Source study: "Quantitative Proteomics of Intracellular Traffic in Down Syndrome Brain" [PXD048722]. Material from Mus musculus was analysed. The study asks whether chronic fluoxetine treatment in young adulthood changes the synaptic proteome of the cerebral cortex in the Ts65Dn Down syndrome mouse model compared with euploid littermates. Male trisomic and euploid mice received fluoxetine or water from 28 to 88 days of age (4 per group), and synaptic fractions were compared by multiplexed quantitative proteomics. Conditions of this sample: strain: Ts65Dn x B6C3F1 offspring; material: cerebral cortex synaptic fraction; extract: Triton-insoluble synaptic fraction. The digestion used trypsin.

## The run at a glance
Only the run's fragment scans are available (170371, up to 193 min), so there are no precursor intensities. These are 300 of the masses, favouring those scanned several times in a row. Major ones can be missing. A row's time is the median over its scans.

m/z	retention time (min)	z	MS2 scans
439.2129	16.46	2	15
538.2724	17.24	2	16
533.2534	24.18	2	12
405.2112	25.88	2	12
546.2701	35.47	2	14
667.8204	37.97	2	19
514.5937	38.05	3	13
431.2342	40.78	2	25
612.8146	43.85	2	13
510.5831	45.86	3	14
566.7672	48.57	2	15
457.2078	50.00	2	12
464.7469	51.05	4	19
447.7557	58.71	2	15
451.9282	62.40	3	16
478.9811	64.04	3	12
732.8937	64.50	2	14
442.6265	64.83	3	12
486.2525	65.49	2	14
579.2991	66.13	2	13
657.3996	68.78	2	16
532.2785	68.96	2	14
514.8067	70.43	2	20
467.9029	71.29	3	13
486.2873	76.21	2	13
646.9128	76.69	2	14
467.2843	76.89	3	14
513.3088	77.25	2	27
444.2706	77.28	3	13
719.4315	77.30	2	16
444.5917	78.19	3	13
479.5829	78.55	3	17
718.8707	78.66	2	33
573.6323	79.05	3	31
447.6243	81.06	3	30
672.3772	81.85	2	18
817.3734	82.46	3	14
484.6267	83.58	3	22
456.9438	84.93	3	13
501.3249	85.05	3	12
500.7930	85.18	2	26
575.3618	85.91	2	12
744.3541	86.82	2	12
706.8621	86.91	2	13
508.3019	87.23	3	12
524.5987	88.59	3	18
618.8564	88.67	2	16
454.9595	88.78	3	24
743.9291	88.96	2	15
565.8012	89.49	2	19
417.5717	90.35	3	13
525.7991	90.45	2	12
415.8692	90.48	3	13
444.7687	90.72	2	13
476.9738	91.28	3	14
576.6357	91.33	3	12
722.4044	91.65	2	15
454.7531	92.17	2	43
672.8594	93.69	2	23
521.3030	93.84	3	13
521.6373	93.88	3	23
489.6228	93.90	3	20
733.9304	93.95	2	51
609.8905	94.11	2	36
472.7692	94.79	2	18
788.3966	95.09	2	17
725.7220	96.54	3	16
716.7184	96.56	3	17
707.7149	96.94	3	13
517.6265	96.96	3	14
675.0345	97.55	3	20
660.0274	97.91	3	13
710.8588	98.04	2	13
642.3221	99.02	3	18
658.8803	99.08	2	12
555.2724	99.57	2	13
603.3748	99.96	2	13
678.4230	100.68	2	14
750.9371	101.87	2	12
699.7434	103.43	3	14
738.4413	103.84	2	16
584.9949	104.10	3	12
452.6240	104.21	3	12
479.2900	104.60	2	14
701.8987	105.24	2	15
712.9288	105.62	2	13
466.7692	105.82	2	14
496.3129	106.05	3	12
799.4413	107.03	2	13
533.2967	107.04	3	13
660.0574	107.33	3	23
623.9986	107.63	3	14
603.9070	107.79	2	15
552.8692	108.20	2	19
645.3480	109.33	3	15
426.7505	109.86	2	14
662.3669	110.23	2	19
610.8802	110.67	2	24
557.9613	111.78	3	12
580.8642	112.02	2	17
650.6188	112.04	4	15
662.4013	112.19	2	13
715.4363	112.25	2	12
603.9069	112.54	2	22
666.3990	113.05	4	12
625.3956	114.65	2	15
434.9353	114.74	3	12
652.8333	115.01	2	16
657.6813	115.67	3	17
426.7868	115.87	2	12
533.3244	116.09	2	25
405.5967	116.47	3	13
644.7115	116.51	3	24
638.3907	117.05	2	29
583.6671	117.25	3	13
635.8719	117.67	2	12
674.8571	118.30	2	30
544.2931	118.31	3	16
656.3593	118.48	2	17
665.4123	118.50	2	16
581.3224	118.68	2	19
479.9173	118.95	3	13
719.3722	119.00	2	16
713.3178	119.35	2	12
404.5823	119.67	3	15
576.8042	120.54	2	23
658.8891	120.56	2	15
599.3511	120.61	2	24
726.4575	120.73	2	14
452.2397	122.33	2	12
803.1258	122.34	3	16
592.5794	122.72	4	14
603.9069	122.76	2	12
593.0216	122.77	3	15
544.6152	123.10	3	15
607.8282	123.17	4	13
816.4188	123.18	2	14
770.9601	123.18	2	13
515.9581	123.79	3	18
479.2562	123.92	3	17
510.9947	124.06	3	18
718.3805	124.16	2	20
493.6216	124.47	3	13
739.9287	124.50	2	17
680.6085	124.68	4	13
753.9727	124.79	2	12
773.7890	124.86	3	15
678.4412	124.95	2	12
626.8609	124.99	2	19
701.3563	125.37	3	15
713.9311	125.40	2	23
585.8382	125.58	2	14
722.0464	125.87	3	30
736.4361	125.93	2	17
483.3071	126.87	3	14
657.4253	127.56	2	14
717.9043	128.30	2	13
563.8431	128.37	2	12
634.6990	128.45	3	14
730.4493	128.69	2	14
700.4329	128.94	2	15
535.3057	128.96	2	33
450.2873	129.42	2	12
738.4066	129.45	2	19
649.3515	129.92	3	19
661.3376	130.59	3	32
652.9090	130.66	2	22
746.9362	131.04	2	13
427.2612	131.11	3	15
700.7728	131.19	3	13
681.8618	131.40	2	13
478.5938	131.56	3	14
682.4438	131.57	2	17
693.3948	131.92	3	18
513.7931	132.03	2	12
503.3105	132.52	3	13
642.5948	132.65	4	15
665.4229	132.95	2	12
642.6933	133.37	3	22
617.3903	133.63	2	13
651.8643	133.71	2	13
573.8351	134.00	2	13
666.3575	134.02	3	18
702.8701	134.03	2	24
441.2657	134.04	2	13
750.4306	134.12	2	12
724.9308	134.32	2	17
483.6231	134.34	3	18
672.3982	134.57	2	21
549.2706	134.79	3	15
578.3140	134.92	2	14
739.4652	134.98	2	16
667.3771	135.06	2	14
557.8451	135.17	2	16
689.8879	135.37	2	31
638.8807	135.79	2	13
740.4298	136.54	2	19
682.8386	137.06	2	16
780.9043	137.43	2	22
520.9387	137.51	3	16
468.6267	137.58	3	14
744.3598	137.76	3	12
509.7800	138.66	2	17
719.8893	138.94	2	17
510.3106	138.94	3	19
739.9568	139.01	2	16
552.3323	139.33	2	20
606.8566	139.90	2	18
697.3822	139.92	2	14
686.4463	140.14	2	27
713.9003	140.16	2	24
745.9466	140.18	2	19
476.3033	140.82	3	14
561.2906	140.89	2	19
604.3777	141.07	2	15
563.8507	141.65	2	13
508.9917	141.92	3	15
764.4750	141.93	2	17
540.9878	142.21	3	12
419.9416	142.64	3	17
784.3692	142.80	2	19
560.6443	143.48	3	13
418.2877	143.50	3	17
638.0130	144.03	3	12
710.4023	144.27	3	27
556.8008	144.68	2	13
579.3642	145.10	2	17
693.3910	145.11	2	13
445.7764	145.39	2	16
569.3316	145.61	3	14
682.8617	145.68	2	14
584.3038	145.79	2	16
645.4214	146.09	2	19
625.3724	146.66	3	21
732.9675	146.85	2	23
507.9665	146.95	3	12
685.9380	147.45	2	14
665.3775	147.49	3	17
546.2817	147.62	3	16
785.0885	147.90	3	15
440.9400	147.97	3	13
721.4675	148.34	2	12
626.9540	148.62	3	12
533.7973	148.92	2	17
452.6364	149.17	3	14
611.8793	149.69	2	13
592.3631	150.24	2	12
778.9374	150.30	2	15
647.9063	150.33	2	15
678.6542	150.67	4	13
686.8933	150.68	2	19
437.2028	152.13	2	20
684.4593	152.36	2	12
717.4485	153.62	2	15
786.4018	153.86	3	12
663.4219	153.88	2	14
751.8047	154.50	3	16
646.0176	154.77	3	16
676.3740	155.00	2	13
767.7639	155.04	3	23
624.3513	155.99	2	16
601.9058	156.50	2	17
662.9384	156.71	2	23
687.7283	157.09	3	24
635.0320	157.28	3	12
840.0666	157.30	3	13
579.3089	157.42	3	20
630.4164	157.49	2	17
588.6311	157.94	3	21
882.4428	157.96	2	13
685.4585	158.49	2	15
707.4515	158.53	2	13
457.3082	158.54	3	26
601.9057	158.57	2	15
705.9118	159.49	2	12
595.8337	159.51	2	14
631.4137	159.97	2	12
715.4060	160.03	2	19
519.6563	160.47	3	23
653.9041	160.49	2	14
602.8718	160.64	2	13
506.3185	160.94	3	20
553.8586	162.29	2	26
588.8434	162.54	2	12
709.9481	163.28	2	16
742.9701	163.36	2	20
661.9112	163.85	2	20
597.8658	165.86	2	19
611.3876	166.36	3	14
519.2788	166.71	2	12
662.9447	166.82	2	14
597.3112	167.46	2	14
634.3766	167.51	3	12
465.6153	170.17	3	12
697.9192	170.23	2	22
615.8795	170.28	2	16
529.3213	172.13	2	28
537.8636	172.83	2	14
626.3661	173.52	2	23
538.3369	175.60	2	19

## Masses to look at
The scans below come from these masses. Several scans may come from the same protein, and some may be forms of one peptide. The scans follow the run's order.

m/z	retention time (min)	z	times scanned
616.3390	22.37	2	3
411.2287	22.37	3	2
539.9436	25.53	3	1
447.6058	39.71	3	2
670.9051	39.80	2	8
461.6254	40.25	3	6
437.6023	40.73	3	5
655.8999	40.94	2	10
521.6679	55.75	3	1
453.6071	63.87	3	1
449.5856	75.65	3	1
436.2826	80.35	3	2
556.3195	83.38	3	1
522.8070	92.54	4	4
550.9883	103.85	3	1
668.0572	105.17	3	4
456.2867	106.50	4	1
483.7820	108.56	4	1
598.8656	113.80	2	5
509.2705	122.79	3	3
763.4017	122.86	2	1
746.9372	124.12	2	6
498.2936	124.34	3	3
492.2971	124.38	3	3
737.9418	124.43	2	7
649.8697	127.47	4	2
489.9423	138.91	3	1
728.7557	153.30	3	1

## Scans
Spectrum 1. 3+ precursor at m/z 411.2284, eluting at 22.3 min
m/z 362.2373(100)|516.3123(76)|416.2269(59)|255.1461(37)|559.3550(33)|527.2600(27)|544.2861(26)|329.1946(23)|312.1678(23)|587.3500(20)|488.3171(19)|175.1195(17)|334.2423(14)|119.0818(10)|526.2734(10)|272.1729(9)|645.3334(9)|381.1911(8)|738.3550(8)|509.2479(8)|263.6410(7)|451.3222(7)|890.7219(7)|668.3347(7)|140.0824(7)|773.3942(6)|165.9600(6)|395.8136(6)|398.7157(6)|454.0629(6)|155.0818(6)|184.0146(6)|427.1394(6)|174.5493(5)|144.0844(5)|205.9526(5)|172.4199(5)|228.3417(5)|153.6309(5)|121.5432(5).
Proposed peptide: [TMTpro]-GPGATQSGPR, 99%
Protein: Protein bassoon (Bsn, O88737)
Peak labels: 155.08 -> int. PG, 175.12 -> y1, 255.15 -> y2-NH3, 263.64 -> y5-H2O++, 272.17 -> y2, 312.17 -> y3-NH3, 329.19 -> y3, 334.24 -> a1, 362.24 -> b1, 416.23 -> y4, 488.32 -> a3, 516.31 -> b3, 526.27 -> y5-H2O, 527.26 -> y5-NH3, 544.29 -> y5, 559.36 -> a4, 587.35 -> b4, 645.33 -> y6, 773.39 -> y8

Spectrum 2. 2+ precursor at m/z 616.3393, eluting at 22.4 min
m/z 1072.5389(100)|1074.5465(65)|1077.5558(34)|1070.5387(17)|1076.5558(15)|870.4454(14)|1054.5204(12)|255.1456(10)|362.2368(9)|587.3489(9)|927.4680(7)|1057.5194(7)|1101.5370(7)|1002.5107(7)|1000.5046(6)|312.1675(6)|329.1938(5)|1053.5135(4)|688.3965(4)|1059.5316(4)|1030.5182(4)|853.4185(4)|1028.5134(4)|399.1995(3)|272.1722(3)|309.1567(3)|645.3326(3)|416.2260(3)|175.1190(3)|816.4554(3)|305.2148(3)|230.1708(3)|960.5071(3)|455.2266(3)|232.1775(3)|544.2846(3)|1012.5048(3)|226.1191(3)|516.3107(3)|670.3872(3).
The same neutral mass as scan 1, in a different charge state and at about the same time. The peaks in common include scan 1's b3, b4, y1, y2, y3, y4, y5 and y6.
Proposed peptide: [TMTpro]-GPGATQSGPR, 99%
Protein: Protein bassoon (Bsn, O88737)
Peak labels: 175.12 -> y1, 226.12 -> int. PGA, 255.15 -> y2-NH3, 272.17 -> y2, 305.21 -> tag ion, 312.17 -> y3-NH3, 329.19 -> y3, 362.24 -> b1, 399.20 -> y4-NH3, 416.23 -> y4, 455.23 -> int. PGATQ, 516.31 -> b3, 544.28 -> y5, 587.35 -> b4, 645.33 -> y6, 670.39 -> b5-H2O, 688.40 -> b5, 816.46 -> b6, 853.42 -> y9-NH3, 870.45 -> y9, 960.51 -> b8

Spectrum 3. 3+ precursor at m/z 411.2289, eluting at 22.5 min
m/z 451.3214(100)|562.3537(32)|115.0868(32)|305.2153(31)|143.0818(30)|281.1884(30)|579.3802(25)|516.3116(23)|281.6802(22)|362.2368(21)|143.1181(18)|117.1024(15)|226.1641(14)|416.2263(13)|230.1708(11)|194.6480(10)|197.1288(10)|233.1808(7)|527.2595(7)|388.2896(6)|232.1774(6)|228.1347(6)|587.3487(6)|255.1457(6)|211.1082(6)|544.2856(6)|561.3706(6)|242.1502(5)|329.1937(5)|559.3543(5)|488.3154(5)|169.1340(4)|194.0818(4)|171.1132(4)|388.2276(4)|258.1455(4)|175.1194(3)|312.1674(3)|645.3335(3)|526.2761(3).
Same neutral mass as scan 2, at another charge and at about the same time. The peaks in common include scan 2's b1, b3, b4, y1, y3, y4, y5 and y6.
Proposed peptide: [TMTpro]-GPGATQSGPR, 99%
Protein: Protein bassoon (Bsn, O88737)
Peak labels: 175.12 -> y1, 255.15 -> y2-NH3, 305.22 -> tag ion, 312.17 -> y3-NH3, 329.19 -> y3, 362.24 -> b1, 416.23 -> y4, 488.32 -> a3, 516.31 -> b3, 526.28 -> y5-H2O, 527.26 -> y5-NH3, 544.29 -> y5, 559.35 -> a4, 587.35 -> b4, 645.33 -> y6

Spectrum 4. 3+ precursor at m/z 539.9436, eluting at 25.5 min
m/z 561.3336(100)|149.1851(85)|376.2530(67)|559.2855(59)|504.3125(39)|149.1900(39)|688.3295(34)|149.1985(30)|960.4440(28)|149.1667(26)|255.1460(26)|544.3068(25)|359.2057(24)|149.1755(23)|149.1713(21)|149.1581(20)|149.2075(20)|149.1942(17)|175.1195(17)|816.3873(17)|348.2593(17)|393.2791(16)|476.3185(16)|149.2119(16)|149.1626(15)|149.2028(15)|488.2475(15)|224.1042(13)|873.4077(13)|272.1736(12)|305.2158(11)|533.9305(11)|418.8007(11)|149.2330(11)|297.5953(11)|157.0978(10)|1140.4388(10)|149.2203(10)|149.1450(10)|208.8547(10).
Proposed peptide: [TMTpro]-AQGPSGQEAESPR, 99%
Protein: Protein bassoon (Bsn, O88737)
Peak labels: 175.12 -> y1, 255.15 -> y2-NH3, 272.17 -> y2, 305.22 -> tag ion, 348.26 -> a1, 359.21 -> y3, 376.25 -> b1, 476.32 -> a2, 488.25 -> y4, 504.31 -> b2, 544.31 -> b3-NH3, 559.29 -> y5, 561.33 -> b3, 688.33 -> y6, 816.39 -> y7, 873.41 -> y8, 960.44 -> y9

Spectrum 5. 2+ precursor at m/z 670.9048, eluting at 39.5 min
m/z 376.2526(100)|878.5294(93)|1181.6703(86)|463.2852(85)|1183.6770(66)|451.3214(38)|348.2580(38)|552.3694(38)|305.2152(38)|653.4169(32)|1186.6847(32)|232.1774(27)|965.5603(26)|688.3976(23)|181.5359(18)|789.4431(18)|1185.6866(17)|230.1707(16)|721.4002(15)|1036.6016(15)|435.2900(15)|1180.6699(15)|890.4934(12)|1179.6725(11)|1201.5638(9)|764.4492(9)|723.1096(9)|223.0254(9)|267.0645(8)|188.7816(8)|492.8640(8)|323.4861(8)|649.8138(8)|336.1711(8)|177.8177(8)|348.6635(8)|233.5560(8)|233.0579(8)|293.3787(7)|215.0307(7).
Proposed peptide: [TMTpro]-ASPQTTK[TMTpro], 98%
Protein: Protein bassoon (Bsn, O88737)
Peak labels: 305.22 -> tag ion, 348.26 -> a1, 376.25 -> b1, 435.29 -> a2, 451.32 -> y1, 463.29 -> b2, 552.37 -> y2, 653.42 -> y3, 688.40 -> b4, 764.45 -> y4-NH3, 789.44 -> b5, 878.53 -> y5, 890.49 -> b6, 965.56 -> y6

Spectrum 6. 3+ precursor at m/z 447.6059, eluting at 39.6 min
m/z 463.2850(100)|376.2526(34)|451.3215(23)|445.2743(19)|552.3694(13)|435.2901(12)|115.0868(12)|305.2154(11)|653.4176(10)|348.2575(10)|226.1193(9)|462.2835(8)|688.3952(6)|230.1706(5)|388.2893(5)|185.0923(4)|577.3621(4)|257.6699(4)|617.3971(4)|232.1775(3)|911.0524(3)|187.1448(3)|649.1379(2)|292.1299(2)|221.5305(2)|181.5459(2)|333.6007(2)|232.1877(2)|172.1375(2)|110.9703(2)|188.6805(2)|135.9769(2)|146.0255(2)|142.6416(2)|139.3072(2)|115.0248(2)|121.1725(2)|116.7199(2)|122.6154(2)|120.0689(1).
The same neutral mass as scan 5, in a different charge state and at about the same time. Recurring here: that scan's b1, b2, b4, y1, y2 and y3.
Proposed peptide: [TMTpro]-ASPQTTK[TMTpro], 95%
Protein: Protein bassoon (Bsn, O88737)
Peak labels: 185.09 -> int. SP, 226.12 -> int. PQ, 305.22 -> tag ion, 348.26 -> a1, 376.25 -> b1, 435.29 -> a2, 445.27 -> b2-H2O, 451.32 -> y1, 463.29 -> b2, 552.37 -> y2, 653.42 -> y3, 688.40 -> b4

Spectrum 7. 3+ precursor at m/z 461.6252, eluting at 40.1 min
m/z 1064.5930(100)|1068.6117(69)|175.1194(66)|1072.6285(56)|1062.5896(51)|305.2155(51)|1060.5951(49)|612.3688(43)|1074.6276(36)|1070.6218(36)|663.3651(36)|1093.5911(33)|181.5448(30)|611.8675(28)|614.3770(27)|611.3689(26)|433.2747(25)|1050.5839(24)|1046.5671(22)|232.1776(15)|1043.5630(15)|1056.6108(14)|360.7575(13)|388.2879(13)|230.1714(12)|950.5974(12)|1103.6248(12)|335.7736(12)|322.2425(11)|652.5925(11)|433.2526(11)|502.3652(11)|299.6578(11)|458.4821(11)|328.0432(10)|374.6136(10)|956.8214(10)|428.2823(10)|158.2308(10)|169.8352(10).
Proposed peptide: no confident match

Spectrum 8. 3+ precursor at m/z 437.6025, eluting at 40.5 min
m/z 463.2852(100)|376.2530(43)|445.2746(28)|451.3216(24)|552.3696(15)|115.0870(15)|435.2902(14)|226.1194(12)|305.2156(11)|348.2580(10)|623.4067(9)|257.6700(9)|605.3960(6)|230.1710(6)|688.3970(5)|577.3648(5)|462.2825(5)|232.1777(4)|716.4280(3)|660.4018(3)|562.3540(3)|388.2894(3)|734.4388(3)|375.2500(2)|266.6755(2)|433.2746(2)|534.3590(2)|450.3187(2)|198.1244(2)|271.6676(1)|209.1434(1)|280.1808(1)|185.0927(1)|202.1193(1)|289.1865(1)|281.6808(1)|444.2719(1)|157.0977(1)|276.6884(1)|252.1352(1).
Proposed peptide: [TMTpro]-ASPQATK[TMTpro], 99%
Protein: Protein bassoon (Bsn, O88737)
Peak labels: 157.10 -> int. SP-CO, 185.09 -> int. SP, 198.12 -> int. PQ-CO, 226.12 -> int. PQ, 276.69 -> y2++, 305.22 -> tag ion, 348.26 -> a1, 376.25 -> b1, 435.29 -> a2, 445.27 -> b2-H2O, 451.32 -> y1, 463.29 -> b2, 534.36 -> y2-H2O, 552.37 -> y2, 605.40 -> y3-H2O, 623.41 -> y3, 660.40 -> a4, 688.40 -> b4, 734.44 -> y4-NH3

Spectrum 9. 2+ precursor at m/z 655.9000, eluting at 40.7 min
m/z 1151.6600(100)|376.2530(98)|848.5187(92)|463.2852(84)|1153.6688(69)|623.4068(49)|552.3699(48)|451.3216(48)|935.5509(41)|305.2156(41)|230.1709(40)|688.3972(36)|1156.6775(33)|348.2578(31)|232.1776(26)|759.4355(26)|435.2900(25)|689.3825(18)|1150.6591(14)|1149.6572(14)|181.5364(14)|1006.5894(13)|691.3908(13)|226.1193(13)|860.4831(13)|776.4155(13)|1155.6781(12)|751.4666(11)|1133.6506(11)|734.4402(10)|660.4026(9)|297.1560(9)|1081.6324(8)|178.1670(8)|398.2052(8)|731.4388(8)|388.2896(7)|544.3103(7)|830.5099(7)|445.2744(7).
Same neutral mass as scan 8, in a different charge state and at about the same time. Shared peaks include that scan's b1, b2, b4, y1, y2 and y3.
Proposed peptide: [TMTpro]-ASPQATK[TMTpro], 99%
Protein: Protein bassoon (Bsn, O88737)
Peak labels: 226.12 -> int. PQ, 297.16 -> int. PQA, 305.22 -> tag ion, 348.26 -> a1, 376.25 -> b1, 398.21 -> int. PQAT, 435.29 -> a2, 445.27 -> b2-H2O, 451.32 -> y1, 463.29 -> b2, 552.37 -> y2, 623.41 -> y3, 660.40 -> a4, 688.40 -> b4, 731.44 -> a5, 734.44 -> y4-NH3, 751.47 -> y4, 759.44 -> b5, 830.51 -> y5-H2O, 848.52 -> y5, 860.48 -> b6, 935.55 -> y6

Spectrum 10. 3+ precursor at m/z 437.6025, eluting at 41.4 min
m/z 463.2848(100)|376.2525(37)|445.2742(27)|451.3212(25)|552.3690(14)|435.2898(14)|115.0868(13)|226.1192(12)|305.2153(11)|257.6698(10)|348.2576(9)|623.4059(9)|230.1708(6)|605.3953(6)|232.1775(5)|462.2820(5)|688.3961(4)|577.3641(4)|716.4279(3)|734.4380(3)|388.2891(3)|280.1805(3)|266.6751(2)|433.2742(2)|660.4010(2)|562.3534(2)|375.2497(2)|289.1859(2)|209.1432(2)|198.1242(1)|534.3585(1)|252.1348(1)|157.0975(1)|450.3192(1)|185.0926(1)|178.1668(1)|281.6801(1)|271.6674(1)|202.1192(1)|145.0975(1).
Same precursor as scan 8. Recurring here: that scan's b1, b2, b4, y1, y2 and y3.
Proposed peptide: [TMTpro]-ASPQATK[TMTpro], 99%
Protein: Protein bassoon (Bsn, O88737)
Peak labels: 157.10 -> int. SP-CO, 185.09 -> int. SP, 198.12 -> int. PQ-CO, 226.12 -> int. PQ, 305.22 -> tag ion, 348.26 -> a1, 376.25 -> b1, 435.29 -> a2, 445.27 -> b2-H2O, 451.32 -> y1, 463.28 -> b2, 534.36 -> y2-H2O, 552.37 -> y2, 605.40 -> y3-H2O, 623.41 -> y3, 660.40 -> a4, 688.40 -> b4, 734.44 -> y4-NH3

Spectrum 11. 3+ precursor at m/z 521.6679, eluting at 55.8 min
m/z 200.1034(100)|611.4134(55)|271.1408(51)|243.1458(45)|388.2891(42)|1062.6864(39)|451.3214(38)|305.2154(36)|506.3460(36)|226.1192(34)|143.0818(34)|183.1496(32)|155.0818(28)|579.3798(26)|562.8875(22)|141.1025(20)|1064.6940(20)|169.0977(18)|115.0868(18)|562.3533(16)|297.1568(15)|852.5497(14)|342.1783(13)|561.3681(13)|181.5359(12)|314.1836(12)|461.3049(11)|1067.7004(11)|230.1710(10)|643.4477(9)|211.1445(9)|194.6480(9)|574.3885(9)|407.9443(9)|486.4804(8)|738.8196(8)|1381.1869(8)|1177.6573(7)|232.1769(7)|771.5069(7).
Proposed peptide: AAGAAPLK[TMTpro]QK[TMTpro], 99%
Protein: Protein bassoon (Bsn, O88737)
Peak labels: 115.09 -> a2, 141.10 -> int. AP-CO, 143.08 -> b2, 169.10 -> int. AP, 183.15 -> int. PL-CO, 200.10 -> b3, 211.14 -> int. PL, 243.15 -> a4, 271.14 -> b4, 297.16 -> int. GAAP, 305.22 -> tag ion, 314.18 -> a5, 342.18 -> b5, 451.32 -> y1, 506.35 -> y3++, 561.37 -> y2-H2O, 562.35 -> y2-NH3, 562.89 -> y4++, 579.38 -> y2, 611.41 -> y5++, 643.45 -> int. PLK[TMTpro], 771.51 -> int. PLK[TMTpro]Q

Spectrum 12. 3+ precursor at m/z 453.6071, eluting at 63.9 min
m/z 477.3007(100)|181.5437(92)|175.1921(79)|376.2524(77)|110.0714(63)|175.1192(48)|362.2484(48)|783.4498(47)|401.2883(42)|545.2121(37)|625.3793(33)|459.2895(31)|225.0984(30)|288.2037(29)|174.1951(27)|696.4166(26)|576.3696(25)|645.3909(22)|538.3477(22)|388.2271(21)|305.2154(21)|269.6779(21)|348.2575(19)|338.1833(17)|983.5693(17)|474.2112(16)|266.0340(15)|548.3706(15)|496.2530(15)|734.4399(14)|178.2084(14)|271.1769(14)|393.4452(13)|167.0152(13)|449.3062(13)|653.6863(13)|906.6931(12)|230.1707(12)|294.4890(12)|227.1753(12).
Proposed peptide: [TMTpro]-ATVSASHIIR, 99%
Protein: ATP-dependent translocase ABCB1 (Abcb1a, P21447)
Peak labels: 110.07 -> immonium H, 175.12 -> y1, 225.10 -> int. SH, 227.18 -> int. II, 269.68 -> y4++, 271.18 -> y2-NH3, 288.20 -> y2, 305.22 -> tag ion, 338.18 -> int. SHI, 348.26 -> a1, 376.25 -> b1, 401.29 -> y3, 449.31 -> a2, 459.29 -> b2-H2O, 477.30 -> b2, 538.35 -> y4, 548.37 -> a3, 576.37 -> b3, 625.38 -> y5, 645.39 -> b4-H2O, 696.42 -> y6, 734.44 -> b5, 783.45 -> y7, 983.57 -> y9

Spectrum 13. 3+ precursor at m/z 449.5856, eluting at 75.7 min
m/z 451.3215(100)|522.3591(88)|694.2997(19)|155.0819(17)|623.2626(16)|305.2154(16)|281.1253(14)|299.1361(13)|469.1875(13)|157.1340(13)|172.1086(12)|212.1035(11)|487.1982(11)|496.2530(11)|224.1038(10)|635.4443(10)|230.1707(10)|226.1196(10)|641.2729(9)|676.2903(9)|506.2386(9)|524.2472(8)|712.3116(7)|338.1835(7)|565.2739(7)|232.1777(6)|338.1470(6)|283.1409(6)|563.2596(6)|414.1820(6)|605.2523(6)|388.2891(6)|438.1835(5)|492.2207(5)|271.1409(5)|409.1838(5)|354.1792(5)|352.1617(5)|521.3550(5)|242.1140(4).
Proposed peptide: MGPGSGPGALAK[TMTpro], 90%
Protein: Protein bassoon (Bsn, O88737)
Peak labels: 155.08 -> int. GP, 212.10 -> int. GPG, 224.10 -> int. PGS-H2O, 226.12 -> int. PGA, 242.11 -> int. PGS, 283.14 -> int. GPGA, 299.14 -> int. GPGS, 305.22 -> tag ion, 451.32 -> y1, 469.19 -> b6-H2O, 487.20 -> b6, 522.36 -> y2, 623.26 -> b8-H2O, 635.44 -> y3, 641.27 -> b8, 694.30 -> b9-H2O, 712.31 -> b9

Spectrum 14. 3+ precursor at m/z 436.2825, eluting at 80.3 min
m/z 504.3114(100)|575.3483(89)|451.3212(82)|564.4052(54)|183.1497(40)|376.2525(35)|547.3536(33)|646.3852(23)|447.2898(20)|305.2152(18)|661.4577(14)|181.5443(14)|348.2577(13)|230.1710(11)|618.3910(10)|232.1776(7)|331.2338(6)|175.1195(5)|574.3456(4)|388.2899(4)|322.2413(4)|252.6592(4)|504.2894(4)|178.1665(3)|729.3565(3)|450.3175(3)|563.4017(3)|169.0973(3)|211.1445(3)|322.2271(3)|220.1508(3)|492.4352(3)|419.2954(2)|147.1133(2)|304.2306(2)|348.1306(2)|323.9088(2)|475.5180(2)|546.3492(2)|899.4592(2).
Proposed peptide: [TMTpro]-AAGAAPLK[TMTpro], 99%
Protein: Protein bassoon (Bsn, O88737)
Peak labels: 169.10 -> int. AP, 183.15 -> int. PL-CO, 211.14 -> int. PL, 305.22 -> tag ion, 331.23 -> y3++, 348.26 -> a1, 376.25 -> b1, 419.30 -> a2, 447.29 -> b2, 451.32 -> y1, 504.31 -> b3, 547.35 -> a4, 564.41 -> y2, 575.35 -> b4, 618.39 -> a5, 646.39 -> b5, 661.46 -> y3

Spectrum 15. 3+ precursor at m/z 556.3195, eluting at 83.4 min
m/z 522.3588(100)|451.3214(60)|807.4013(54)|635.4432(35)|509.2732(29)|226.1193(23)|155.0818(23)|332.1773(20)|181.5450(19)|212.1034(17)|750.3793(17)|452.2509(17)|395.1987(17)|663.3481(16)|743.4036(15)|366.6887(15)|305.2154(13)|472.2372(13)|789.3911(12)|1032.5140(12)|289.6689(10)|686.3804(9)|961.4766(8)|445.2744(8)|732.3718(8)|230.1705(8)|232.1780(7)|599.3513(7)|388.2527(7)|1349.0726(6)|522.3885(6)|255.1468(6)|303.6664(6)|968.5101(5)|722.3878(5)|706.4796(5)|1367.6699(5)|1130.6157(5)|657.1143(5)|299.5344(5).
Compared with scan 13, this peptide measures about 320.20 Da heavier. The peaks in common include that scan's y1, y2 and y3. Moved by the same mass: scan 13's b6 to 807.40, b8 to 961.48, b9 to 1032.51.
Proposed peptide: [TMTpro]-M[Oxidation]GPGSGPGALAK[TMTpro], 99%
Protein: Protein bassoon (Bsn, O88737)
Peak labels: 155.08 -> int. GP, 212.10 -> int. GPG, 226.12 -> int. PGA, 305.22 -> tag ion, 445.27 -> b2-CH4SO, 451.32 -> y1, 452.25 -> b1, 509.27 -> b2, 522.36 -> y2, 599.35 -> y11-H2O++, 635.44 -> y3, 663.35 -> b4, 686.38 -> b5-CH4SO, 706.48 -> y4, 722.39 -> a5, 732.37 -> b5-H2O, 743.40 -> b6-CH4SO, 750.38 -> b5, 789.39 -> b6-H2O, 807.40 -> b6, 961.48 -> b8, 968.51 -> b9-CH4SO, 1032.51 -> b9

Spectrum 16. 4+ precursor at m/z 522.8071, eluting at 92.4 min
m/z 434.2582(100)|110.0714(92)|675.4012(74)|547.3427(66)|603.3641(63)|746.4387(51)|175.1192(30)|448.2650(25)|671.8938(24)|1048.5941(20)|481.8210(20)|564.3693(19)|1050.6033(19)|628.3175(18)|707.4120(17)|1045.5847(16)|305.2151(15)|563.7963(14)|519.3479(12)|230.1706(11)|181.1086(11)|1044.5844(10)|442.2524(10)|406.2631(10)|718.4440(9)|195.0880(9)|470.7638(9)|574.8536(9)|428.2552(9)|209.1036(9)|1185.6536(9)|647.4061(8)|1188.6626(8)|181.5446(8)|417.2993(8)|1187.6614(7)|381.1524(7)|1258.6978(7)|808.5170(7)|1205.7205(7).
Proposed peptide: [TMTpro]-ELQAHGADELLK[TMTpro]R, 99%
Protein: Actin-related protein 2/3 complex subunit 2 (Arpc2, Q9CVB6)
Peak labels: 110.07 -> immonium H, 175.12 -> y1, 181.11 -> int. AH-CO, 195.09 -> int. HG, 209.10 -> int. AH, 305.22 -> tag ion, 381.15 -> int. HGAD, 406.26 -> a1, 417.30 -> y4++, 434.26 -> b1, 442.25 -> b5++, 448.27 -> y9+++, 470.76 -> b6++, 481.82 -> y5++, 519.35 -> a2, 547.34 -> b2, 563.80 -> b8++, 574.85 -> y7++, 603.36 -> y8++, 628.32 -> b9++, 647.41 -> a3, 671.89 -> y9++, 675.40 -> b3, 707.41 -> y10++, 718.44 -> a4, 746.44 -> b4, 1205.72 -> y8

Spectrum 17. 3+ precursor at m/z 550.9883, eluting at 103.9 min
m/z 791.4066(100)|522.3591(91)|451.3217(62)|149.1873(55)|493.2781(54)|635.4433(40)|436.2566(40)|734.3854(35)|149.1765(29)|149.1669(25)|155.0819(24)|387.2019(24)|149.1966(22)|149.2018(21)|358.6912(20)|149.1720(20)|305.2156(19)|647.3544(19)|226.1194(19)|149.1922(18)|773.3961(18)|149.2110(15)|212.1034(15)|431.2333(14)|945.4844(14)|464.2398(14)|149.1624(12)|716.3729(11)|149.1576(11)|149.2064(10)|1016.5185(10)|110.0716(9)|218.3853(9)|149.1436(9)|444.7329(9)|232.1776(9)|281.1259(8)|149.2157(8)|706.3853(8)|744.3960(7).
Compared with scan 13, this peptide measures about 304.21 Da heavier. The peaks in common include that scan's y1, y2 and y3. Shifted by that mass: that scan's b6 to 791.41, b8 to 945.48, b9 to 1016.52.
Proposed peptide: [TMTpro]-MGPGSGPGALAK[TMTpro], 99%
Protein: Protein bassoon (Bsn, O88737)
Peak labels: 155.08 -> int. GP, 212.10 -> int. GPG, 226.12 -> int. PGA, 305.22 -> tag ion, 436.26 -> b1, 451.32 -> y1, 493.28 -> b2, 522.36 -> y2, 635.44 -> y3, 647.35 -> b4, 706.39 -> a5, 716.37 -> b5-H2O, 734.39 -> b5, 773.40 -> b6-H2O, 791.41 -> b6, 945.48 -> b8, 1016.52 -> b9

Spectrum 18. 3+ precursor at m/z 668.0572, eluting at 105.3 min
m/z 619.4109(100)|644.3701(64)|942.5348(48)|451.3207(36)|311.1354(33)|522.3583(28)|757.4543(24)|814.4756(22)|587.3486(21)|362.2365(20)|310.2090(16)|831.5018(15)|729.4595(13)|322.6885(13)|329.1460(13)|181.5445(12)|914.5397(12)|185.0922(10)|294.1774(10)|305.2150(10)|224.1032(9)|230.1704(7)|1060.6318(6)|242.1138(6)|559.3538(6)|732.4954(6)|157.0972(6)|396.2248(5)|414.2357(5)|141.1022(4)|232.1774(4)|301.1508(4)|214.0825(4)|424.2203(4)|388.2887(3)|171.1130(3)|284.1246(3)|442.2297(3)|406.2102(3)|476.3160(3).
Proposed peptide: [TMTpro]-GPQGLGQPSGSLPAK[TMTpro], 99%
Protein: Protein bassoon (Bsn, O88737)
Peak labels: 157.10 -> int. PS-CO, 171.11 -> int. GL, 185.09 -> int. PS, 224.10 -> int. PSG-H2O, 242.11 -> int. PSG, 305.22 -> tag ion, 310.21 -> y3++, 329.15 -> int. PSGS, 362.24 -> b1, 396.22 -> int. PQGL, 442.23 -> int. PSGSL, 451.32 -> y1, 522.36 -> y2, 559.35 -> a3, 587.35 -> b3, 619.41 -> y3, 644.37 -> b4, 729.46 -> a5, 732.50 -> y4, 757.45 -> b5, 814.48 -> b6, 914.54 -> a7, 942.53 -> b7, 1060.63 -> y8

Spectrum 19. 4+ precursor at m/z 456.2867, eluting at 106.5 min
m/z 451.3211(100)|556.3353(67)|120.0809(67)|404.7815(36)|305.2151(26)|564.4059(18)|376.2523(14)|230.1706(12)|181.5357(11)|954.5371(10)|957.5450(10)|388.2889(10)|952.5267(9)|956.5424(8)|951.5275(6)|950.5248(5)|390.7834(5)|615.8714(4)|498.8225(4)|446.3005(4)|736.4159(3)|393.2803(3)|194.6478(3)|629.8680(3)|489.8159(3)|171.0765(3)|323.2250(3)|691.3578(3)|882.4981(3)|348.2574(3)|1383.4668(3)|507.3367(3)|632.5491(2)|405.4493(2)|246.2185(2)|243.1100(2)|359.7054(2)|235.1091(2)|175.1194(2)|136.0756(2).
Proposed peptide: [TMTpro]-AK[TMTpro]TSDFLK[TMTpro], 99%
Protein: Actin-related protein 2/3 complex subunit 2 (Arpc2, Q9CVB6)
Peak labels: 120.08 -> immonium F, 305.22 -> tag ion, 348.26 -> a1, 376.25 -> b1, 404.78 -> b2++, 446.30 -> b3-H2O++, 451.32 -> y1, 489.82 -> b4-H2O++, 498.82 -> b4++, 556.34 -> b5++, 564.41 -> y2, 629.87 -> b6++, 736.42 -> int. K[TMTpro]TSD

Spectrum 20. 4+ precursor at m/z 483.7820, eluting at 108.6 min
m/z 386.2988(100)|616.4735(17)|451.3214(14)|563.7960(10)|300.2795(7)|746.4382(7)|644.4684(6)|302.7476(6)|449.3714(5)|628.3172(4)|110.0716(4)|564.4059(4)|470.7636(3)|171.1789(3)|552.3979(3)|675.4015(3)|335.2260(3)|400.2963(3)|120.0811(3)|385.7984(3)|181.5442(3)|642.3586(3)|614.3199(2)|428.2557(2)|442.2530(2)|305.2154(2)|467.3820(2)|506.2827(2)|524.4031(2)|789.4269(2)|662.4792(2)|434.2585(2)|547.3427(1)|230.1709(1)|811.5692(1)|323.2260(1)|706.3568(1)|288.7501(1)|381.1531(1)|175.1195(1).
Against scan 16, this peptide measures about 156.10 Da lighter. Shared peaks include that scan's b1, b2, b3, b4, b5++, b6++, b8++ and b9++.
Proposed peptide: [TMTpro]-ELQAHGADELLK[TMTpro], 99%
Protein: Actin-related protein 2/3 complex subunit 2 (Arpc2, Q9CVB6)
Peak labels: 110.07 -> immonium H, 305.22 -> tag ion, 381.15 -> int. HGAD, 434.26 -> b1, 442.25 -> b5++, 451.32 -> y1, 470.76 -> b6++, 506.28 -> b7++, 547.34 -> b2, 563.80 -> b8++, 564.41 -> y2, 628.32 -> b9++, 675.40 -> b3, 746.44 -> b4

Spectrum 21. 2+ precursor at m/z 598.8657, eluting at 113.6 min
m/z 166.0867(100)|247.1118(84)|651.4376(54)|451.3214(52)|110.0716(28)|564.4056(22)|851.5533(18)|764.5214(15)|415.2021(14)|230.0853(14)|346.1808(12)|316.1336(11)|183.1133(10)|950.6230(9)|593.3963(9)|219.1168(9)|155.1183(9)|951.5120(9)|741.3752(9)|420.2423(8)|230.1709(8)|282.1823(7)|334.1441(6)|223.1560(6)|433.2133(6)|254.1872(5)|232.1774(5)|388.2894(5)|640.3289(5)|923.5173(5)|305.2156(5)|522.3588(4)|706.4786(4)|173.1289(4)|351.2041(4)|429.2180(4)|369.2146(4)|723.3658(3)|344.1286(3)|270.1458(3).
Proposed peptide: VM[Oxidation]VSISLK[TMTpro], 99%
Protein: Actin-related protein 2/3 complex subunit 2 (Arpc2, Q9CVB6)
Peak labels: 183.11 -> b2-CH4SO, 219.12 -> a2, 247.11 -> b2, 282.18 -> b3-CH4SO, 305.22 -> tag ion, 316.13 -> int. M[Oxidation]VS-H2O, 334.14 -> int. M[Oxidation]VS, 346.18 -> b3, 369.21 -> b4-CH4SO, 415.20 -> b4-H2O, 433.21 -> b4, 451.32 -> y1, 564.41 -> y2, 651.44 -> y3, 764.52 -> y4, 851.55 -> y5, 950.62 -> y6

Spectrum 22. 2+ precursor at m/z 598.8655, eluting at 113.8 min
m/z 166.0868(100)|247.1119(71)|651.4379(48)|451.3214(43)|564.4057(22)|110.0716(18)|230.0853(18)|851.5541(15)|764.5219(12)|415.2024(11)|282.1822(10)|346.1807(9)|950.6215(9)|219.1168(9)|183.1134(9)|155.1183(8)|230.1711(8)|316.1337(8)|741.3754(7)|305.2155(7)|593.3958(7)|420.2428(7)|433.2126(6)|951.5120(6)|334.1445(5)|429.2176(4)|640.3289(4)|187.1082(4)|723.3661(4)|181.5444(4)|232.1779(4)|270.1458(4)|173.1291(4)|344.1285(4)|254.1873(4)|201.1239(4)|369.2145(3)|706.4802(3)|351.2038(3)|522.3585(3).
Same precursor as scan 21 and at about the same time. Shared peaks include scan 21's b3, b4, y1, y2, y3, y4, y5 and y6.
Proposed peptide: VM[Oxidation]VSISLK[TMTpro], 99%
Protein: Actin-related protein 2/3 complex subunit 2 (Arpc2, Q9CVB6)
Peak labels: 173.13 -> int. SI-CO, 183.11 -> b2-CH4SO, 187.11 -> int. VS, 201.12 -> int. SI, 219.12 -> a2, 247.11 -> b2, 282.18 -> b3-CH4SO, 305.22 -> tag ion, 316.13 -> int. M[Oxidation]VS-H2O, 334.14 -> int. M[Oxidation]VS, 346.18 -> b3, 369.21 -> b4-CH4SO, 415.20 -> b4-H2O, 433.21 -> b4, 451.32 -> y1, 564.41 -> y2, 651.44 -> y3, 764.52 -> y4, 851.55 -> y5, 950.62 -> y6

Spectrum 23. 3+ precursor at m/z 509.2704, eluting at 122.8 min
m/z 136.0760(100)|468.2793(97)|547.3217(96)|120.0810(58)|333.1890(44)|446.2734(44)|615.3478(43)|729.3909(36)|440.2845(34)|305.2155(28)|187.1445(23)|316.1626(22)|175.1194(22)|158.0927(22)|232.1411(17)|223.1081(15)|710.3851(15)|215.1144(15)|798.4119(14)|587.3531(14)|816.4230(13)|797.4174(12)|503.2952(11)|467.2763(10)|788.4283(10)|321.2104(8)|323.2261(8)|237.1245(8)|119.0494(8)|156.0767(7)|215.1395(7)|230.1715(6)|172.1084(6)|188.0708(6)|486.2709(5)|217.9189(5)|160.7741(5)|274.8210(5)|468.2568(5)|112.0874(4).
Proposed peptide: [TMTpro]-YFNSYTLTGR, 99%
Protein: ATP synthase F(0) complex subunit k, mitochondrial (Atp5mk, Q78IK2)
Peak labels: 112.09 -> immonium R-NH3, 120.08 -> immonium F, 136.08 -> immonium Y, 158.09 -> y1-NH3, 175.12 -> y1, 187.14 -> int. TL-CO, 215.11 -> y2-NH3, 215.14 -> int. TL, 232.14 -> y2, 305.22 -> tag ion, 316.16 -> y3-NH3, 333.19 -> y3, 440.28 -> a1, 446.27 -> y4, 468.28 -> b1, 547.32 -> y5, 587.35 -> a2, 615.35 -> b2, 710.39 -> y6, 729.39 -> b3, 788.43 -> a4, 797.42 -> y7, 798.41 -> b4-H2O, 816.42 -> b4

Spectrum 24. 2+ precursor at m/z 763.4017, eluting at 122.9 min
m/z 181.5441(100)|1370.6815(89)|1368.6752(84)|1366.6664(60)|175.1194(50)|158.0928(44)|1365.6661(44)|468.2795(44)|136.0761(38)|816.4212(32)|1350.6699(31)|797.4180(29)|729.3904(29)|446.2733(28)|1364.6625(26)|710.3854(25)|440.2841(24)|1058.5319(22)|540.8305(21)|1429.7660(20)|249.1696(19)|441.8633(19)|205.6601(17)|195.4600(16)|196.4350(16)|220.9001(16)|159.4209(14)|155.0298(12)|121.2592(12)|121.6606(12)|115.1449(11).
The same neutral mass as scan 23, at another charge and at about the same time. Shared peaks include scan 23's b1, b3, b4, y1, y4, y6 and y7.
Proposed peptide: [TMTpro]-YFNSYTLTGR, 99%
Protein: ATP synthase F(0) complex subunit k, mitochondrial (Atp5mk, Q78IK2)
Peak labels: 136.08 -> immonium Y, 158.09 -> y1-NH3, 175.12 -> y1, 440.28 -> a1, 446.27 -> y4, 468.28 -> b1, 710.39 -> y6, 729.39 -> b3, 797.42 -> y7, 816.42 -> b4, 1058.53 -> y9

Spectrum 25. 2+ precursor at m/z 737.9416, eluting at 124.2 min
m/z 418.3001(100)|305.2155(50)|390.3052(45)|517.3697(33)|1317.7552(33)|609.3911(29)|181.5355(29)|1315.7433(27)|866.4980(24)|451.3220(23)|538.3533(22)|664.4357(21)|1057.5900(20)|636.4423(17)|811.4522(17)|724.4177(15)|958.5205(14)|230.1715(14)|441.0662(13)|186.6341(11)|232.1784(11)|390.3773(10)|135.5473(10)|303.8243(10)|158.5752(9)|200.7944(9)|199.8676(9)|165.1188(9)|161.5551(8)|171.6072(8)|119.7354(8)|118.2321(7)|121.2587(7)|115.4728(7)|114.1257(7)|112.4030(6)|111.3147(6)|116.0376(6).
Proposed peptide: [TMTpro]-IVFSDASK[TMTpro], 99%
Protein: Protein bassoon (Bsn, O88737)
Peak labels: 305.22 -> tag ion, 390.31 -> a1, 418.30 -> b1, 451.32 -> y1, 517.37 -> b2, 538.35 -> y2, 609.39 -> y3, 636.44 -> a3, 664.44 -> b3, 724.42 -> y4, 811.45 -> y5, 866.50 -> b5, 958.52 -> y6, 1057.59 -> y7

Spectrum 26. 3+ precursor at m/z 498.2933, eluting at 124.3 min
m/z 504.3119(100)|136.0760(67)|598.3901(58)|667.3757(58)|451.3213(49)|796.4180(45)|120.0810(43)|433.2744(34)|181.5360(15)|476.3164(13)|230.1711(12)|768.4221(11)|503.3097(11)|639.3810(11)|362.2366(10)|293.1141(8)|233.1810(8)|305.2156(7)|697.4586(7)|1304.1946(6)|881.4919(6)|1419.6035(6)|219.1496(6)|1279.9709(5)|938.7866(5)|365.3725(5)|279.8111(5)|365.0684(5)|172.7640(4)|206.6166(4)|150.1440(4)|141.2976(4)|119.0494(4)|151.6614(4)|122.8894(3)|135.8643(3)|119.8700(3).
Proposed peptide: [TMTpro]-GAAYEVFK[TMTpro], 99%
Protein: ATP-dependent translocase ABCB1 (Abcb1a, P21447)
Peak labels: 120.08 -> immonium F, 136.08 -> immonium Y, 293.11 -> int. YE, 305.22 -> tag ion, 362.24 -> b1, 433.27 -> b2, 451.32 -> y1, 476.32 -> a3, 504.31 -> b3, 598.39 -> y2, 639.38 -> a4, 667.38 -> b4, 697.46 -> y3, 768.42 -> a5, 796.42 -> b5

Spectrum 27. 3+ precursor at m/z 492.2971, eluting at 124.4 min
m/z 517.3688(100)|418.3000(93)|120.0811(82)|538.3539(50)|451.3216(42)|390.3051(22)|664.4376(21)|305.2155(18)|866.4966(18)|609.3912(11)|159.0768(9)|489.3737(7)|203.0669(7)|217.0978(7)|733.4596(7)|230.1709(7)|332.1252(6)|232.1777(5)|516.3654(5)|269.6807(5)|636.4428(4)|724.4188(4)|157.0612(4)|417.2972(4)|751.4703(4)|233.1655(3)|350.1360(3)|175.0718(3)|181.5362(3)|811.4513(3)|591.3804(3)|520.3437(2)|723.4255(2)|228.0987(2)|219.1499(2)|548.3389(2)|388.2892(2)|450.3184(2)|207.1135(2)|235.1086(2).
The same neutral mass as scan 25, at another charge and at about the same time. Recurring here: scan 25's b2, b3, b5, y1, y2, y3, y4 and y5.
Proposed peptide: [TMTpro]-IVFSDASK[TMTpro], 99%
Protein: Protein bassoon (Bsn, O88737)
Peak labels: 120.08 -> immonium F, 159.08 -> int. AS, 175.07 -> int. SD-CO, 203.07 -> int. SD, 207.11 -> int. FS-CO, 217.10 -> int. FS-H2O, 235.11 -> int. FS, 269.68 -> y2++, 305.22 -> tag ion, 332.13 -> int. FSD-H2O, 350.14 -> int. FSD, 390.31 -> a1, 418.30 -> b1, 451.32 -> y1, 489.37 -> a2, 517.37 -> b2, 520.34 -> y2-H2O, 538.35 -> y2, 591.38 -> y3-H2O, 609.39 -> y3, 636.44 -> a3, 664.44 -> b3, 724.42 -> y4, 733.46 -> b4-H2O, 751.47 -> b4, 811.45 -> y5, 866.50 -> b5

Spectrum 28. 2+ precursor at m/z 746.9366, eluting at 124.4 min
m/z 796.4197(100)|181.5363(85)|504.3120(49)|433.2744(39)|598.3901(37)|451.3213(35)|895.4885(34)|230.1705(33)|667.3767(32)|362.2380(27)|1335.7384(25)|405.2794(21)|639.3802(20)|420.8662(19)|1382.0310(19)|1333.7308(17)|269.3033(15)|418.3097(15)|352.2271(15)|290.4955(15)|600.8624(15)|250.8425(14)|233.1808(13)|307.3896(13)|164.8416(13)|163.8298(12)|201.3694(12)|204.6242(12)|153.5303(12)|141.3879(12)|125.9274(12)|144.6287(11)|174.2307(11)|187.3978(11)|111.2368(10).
The same neutral mass as scan 26, in a different charge state and at about the same time. The peaks in common include that scan's b1, b2, b3, b4, b5, y1 and y2.
Proposed peptide: [TMTpro]-GAAYEVFK[TMTpro], 99%
Protein: ATP-dependent translocase ABCB1 (Abcb1a, P21447)
Peak labels: 362.24 -> b1, 405.28 -> a2, 433.27 -> b2, 451.32 -> y1, 504.31 -> b3, 598.39 -> y2, 639.38 -> a4, 667.38 -> b4, 796.42 -> b5, 895.49 -> b6

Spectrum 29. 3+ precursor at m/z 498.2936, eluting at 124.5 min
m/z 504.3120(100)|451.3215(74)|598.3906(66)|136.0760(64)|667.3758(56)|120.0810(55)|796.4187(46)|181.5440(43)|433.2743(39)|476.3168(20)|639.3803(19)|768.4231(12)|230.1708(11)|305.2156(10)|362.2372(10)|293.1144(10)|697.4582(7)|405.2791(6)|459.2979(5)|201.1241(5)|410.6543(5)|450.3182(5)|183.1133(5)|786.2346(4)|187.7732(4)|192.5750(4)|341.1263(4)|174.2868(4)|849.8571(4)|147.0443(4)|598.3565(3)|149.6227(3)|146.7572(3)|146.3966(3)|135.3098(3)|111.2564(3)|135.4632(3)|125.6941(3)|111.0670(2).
The same neutral mass as scan 28, at another charge and at about the same time. Shared peaks include scan 28's b1, b2, b3, b4, b5, y1 and y2.
Proposed peptide: [TMTpro]-GAAYEVFK[TMTpro], 99%
Protein: ATP-dependent translocase ABCB1 (Abcb1a, P21447)
Peak labels: 120.08 -> immonium F, 136.08 -> immonium Y, 293.11 -> int. YE, 305.22 -> tag ion, 362.24 -> b1, 405.28 -> a2, 433.27 -> b2, 451.32 -> y1, 476.32 -> a3, 504.31 -> b3, 598.39 -> y2, 639.38 -> a4, 667.38 -> b4, 697.46 -> y3, 768.42 -> a5, 796.42 -> b5

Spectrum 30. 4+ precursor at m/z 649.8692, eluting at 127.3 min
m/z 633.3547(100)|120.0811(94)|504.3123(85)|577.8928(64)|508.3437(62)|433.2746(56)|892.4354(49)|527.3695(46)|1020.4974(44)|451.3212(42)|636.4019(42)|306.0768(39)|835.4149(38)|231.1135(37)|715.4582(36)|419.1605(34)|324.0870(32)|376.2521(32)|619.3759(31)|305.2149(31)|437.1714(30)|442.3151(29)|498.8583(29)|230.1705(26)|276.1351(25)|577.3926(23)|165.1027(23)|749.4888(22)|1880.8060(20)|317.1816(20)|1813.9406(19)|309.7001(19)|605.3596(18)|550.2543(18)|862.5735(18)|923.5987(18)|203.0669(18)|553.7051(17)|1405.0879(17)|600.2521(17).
Proposed peptide: [TMTpro]-AGAESDGQFQFTGIK[TMTpro]K[TMTpro], 99%
Protein: ATP synthase F(0) complex subunit k, mitochondrial (Atp5mk, Q78IK2)
Peak labels: 120.08 -> immonium F, 203.07 -> int. SD, 276.14 -> int. QF, 305.21 -> tag ion, 376.25 -> b1, 433.27 -> b2, 442.32 -> y2++, 451.32 -> y1, 498.86 -> y3++, 504.31 -> b3, 527.37 -> y4++, 577.89 -> y5++, 605.36 -> a4, 633.35 -> b4, 715.46 -> y7++, 835.41 -> b6, 892.44 -> b7, 1020.50 -> b8

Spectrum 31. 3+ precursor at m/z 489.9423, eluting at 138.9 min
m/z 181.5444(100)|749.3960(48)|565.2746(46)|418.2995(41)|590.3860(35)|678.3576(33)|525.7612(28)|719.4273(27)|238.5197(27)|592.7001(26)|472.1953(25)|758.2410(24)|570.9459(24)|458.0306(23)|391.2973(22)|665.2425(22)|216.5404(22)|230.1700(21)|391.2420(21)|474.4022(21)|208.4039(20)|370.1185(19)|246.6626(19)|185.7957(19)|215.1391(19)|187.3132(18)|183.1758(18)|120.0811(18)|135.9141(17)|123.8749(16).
Proposed peptide: [TMTpro]-IATEAIENFR, 99%
Protein: ATP-dependent translocase ABCB1 (Abcb1a, P21447) (or a close relative)
Peak labels: 120.08 -> immonium F, 418.30 -> b1, 525.76 -> y9++, 565.27 -> y4, 590.39 -> b3, 678.36 -> y5, 719.43 -> b4, 749.40 -> y6

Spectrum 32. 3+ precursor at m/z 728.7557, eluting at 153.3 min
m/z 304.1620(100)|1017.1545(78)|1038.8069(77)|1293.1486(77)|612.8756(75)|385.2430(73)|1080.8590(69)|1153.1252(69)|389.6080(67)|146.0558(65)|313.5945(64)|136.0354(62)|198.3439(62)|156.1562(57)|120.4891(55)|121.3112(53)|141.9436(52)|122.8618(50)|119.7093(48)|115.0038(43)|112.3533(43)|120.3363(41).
Proposed peptide: [TMTpro]-SAISK[TMTpro]EIFAPLDER, 60% or anything else, 40%
Protein: Syntaxin-binding protein 6 (Stxbp6, Q8R3T5), if the peptide is right
Peak labels: 304.16 -> y2, 612.88 -> b6++

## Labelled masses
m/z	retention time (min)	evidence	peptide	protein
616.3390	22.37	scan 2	[TMTpro]-GPGATQSGPR	Bsn
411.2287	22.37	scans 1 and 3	[TMTpro]-GPGATQSGPR	Bsn
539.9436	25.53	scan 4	[TMTpro]-AQGPSGQEAESPR	Bsn
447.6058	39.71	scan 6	[TMTpro]-ASPQTTK[TMTpro]	Bsn
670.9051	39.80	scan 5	[TMTpro]-ASPQTTK[TMTpro]	Bsn
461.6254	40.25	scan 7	unassigned	-
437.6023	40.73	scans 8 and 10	[TMTpro]-ASPQATK[TMTpro]	Bsn
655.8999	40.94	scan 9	[TMTpro]-ASPQATK[TMTpro]	Bsn
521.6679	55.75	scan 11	AAGAAPLK[TMTpro]QK[TMTpro]	Bsn
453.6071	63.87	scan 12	[TMTpro]-ATVSASHIIR	Abcb1a
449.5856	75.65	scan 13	MGPGSGPGALAK[TMTpro]	Bsn
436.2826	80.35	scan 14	[TMTpro]-AAGAAPLK[TMTpro]	Bsn
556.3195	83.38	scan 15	[TMTpro]-M[Oxidation]GPGSGPGALAK[TMTpro]	Bsn
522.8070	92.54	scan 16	[TMTpro]-ELQAHGADELLK[TMTpro]R	Arpc2
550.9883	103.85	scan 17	[TMTpro]-MGPGSGPGALAK[TMTpro]	Bsn
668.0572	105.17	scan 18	[TMTpro]-GPQGLGQPSGSLPAK[TMTpro]	Bsn
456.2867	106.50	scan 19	[TMTpro]-AK[TMTpro]TSDFLK[TMTpro]	Arpc2
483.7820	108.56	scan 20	[TMTpro]-ELQAHGADELLK[TMTpro]	Arpc2
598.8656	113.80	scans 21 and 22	VM[Oxidation]VSISLK[TMTpro]	Arpc2
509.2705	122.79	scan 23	[TMTpro]-YFNSYTLTGR	Atp5mk
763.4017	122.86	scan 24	[TMTpro]-YFNSYTLTGR	Atp5mk
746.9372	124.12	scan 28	[TMTpro]-GAAYEVFK[TMTpro]	Abcb1a
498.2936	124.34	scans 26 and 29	[TMTpro]-GAAYEVFK[TMTpro]	Abcb1a
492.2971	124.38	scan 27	[TMTpro]-IVFSDASK[TMTpro]	Bsn
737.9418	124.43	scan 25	[TMTpro]-IVFSDASK[TMTpro]	Bsn
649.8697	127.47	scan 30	[TMTpro]-AGAESDGQFQFTGIK[TMTpro]K[TMTpro]	Atp5mk
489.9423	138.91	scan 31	[TMTpro]-IATEAIENFR	Abcb1a (or a close relative)
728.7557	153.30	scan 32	[TMTpro]-SAISK[TMTpro]EIFAPLDER (uncertain)	Stxbp6, if the peptide is right

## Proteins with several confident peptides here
- Scans 1, 2, 3, 4, 5, 6, 8, 9, 10, 11, 13, 14, 15, 17, 18, 25 and 27: 9 peptides of Protein bassoon (Bsn, O88737). These scans cover residues 111-123, 266-275, 384-391, 418-429, 546-577 and 592-598 of its 3942 residues.
- Scans 12, 26, 28, 29 and 31: 3 peptides of ATP-dependent translocase ABCB1 (Abcb1a, P21447). These scans cover residues 356-363, 892-901 and 997-1006 of its 1276 residues. 1 of the peptides could also come from a close relative.
- Scans 16, 19, 20, 21 and 22: 4 peptides of Actin-related protein 2/3 complex subunit 2 (Arpc2, Q9CVB6). These scans cover residues 55-62, 66-78 and 268-275 of its 300 residues.
- Scans 23, 24 and 30: 2 peptides of ATP synthase F(0) complex subunit k, mitochondrial (Atp5mk, Q78IK2). These scans cover residues 2-27 of its 58 residues.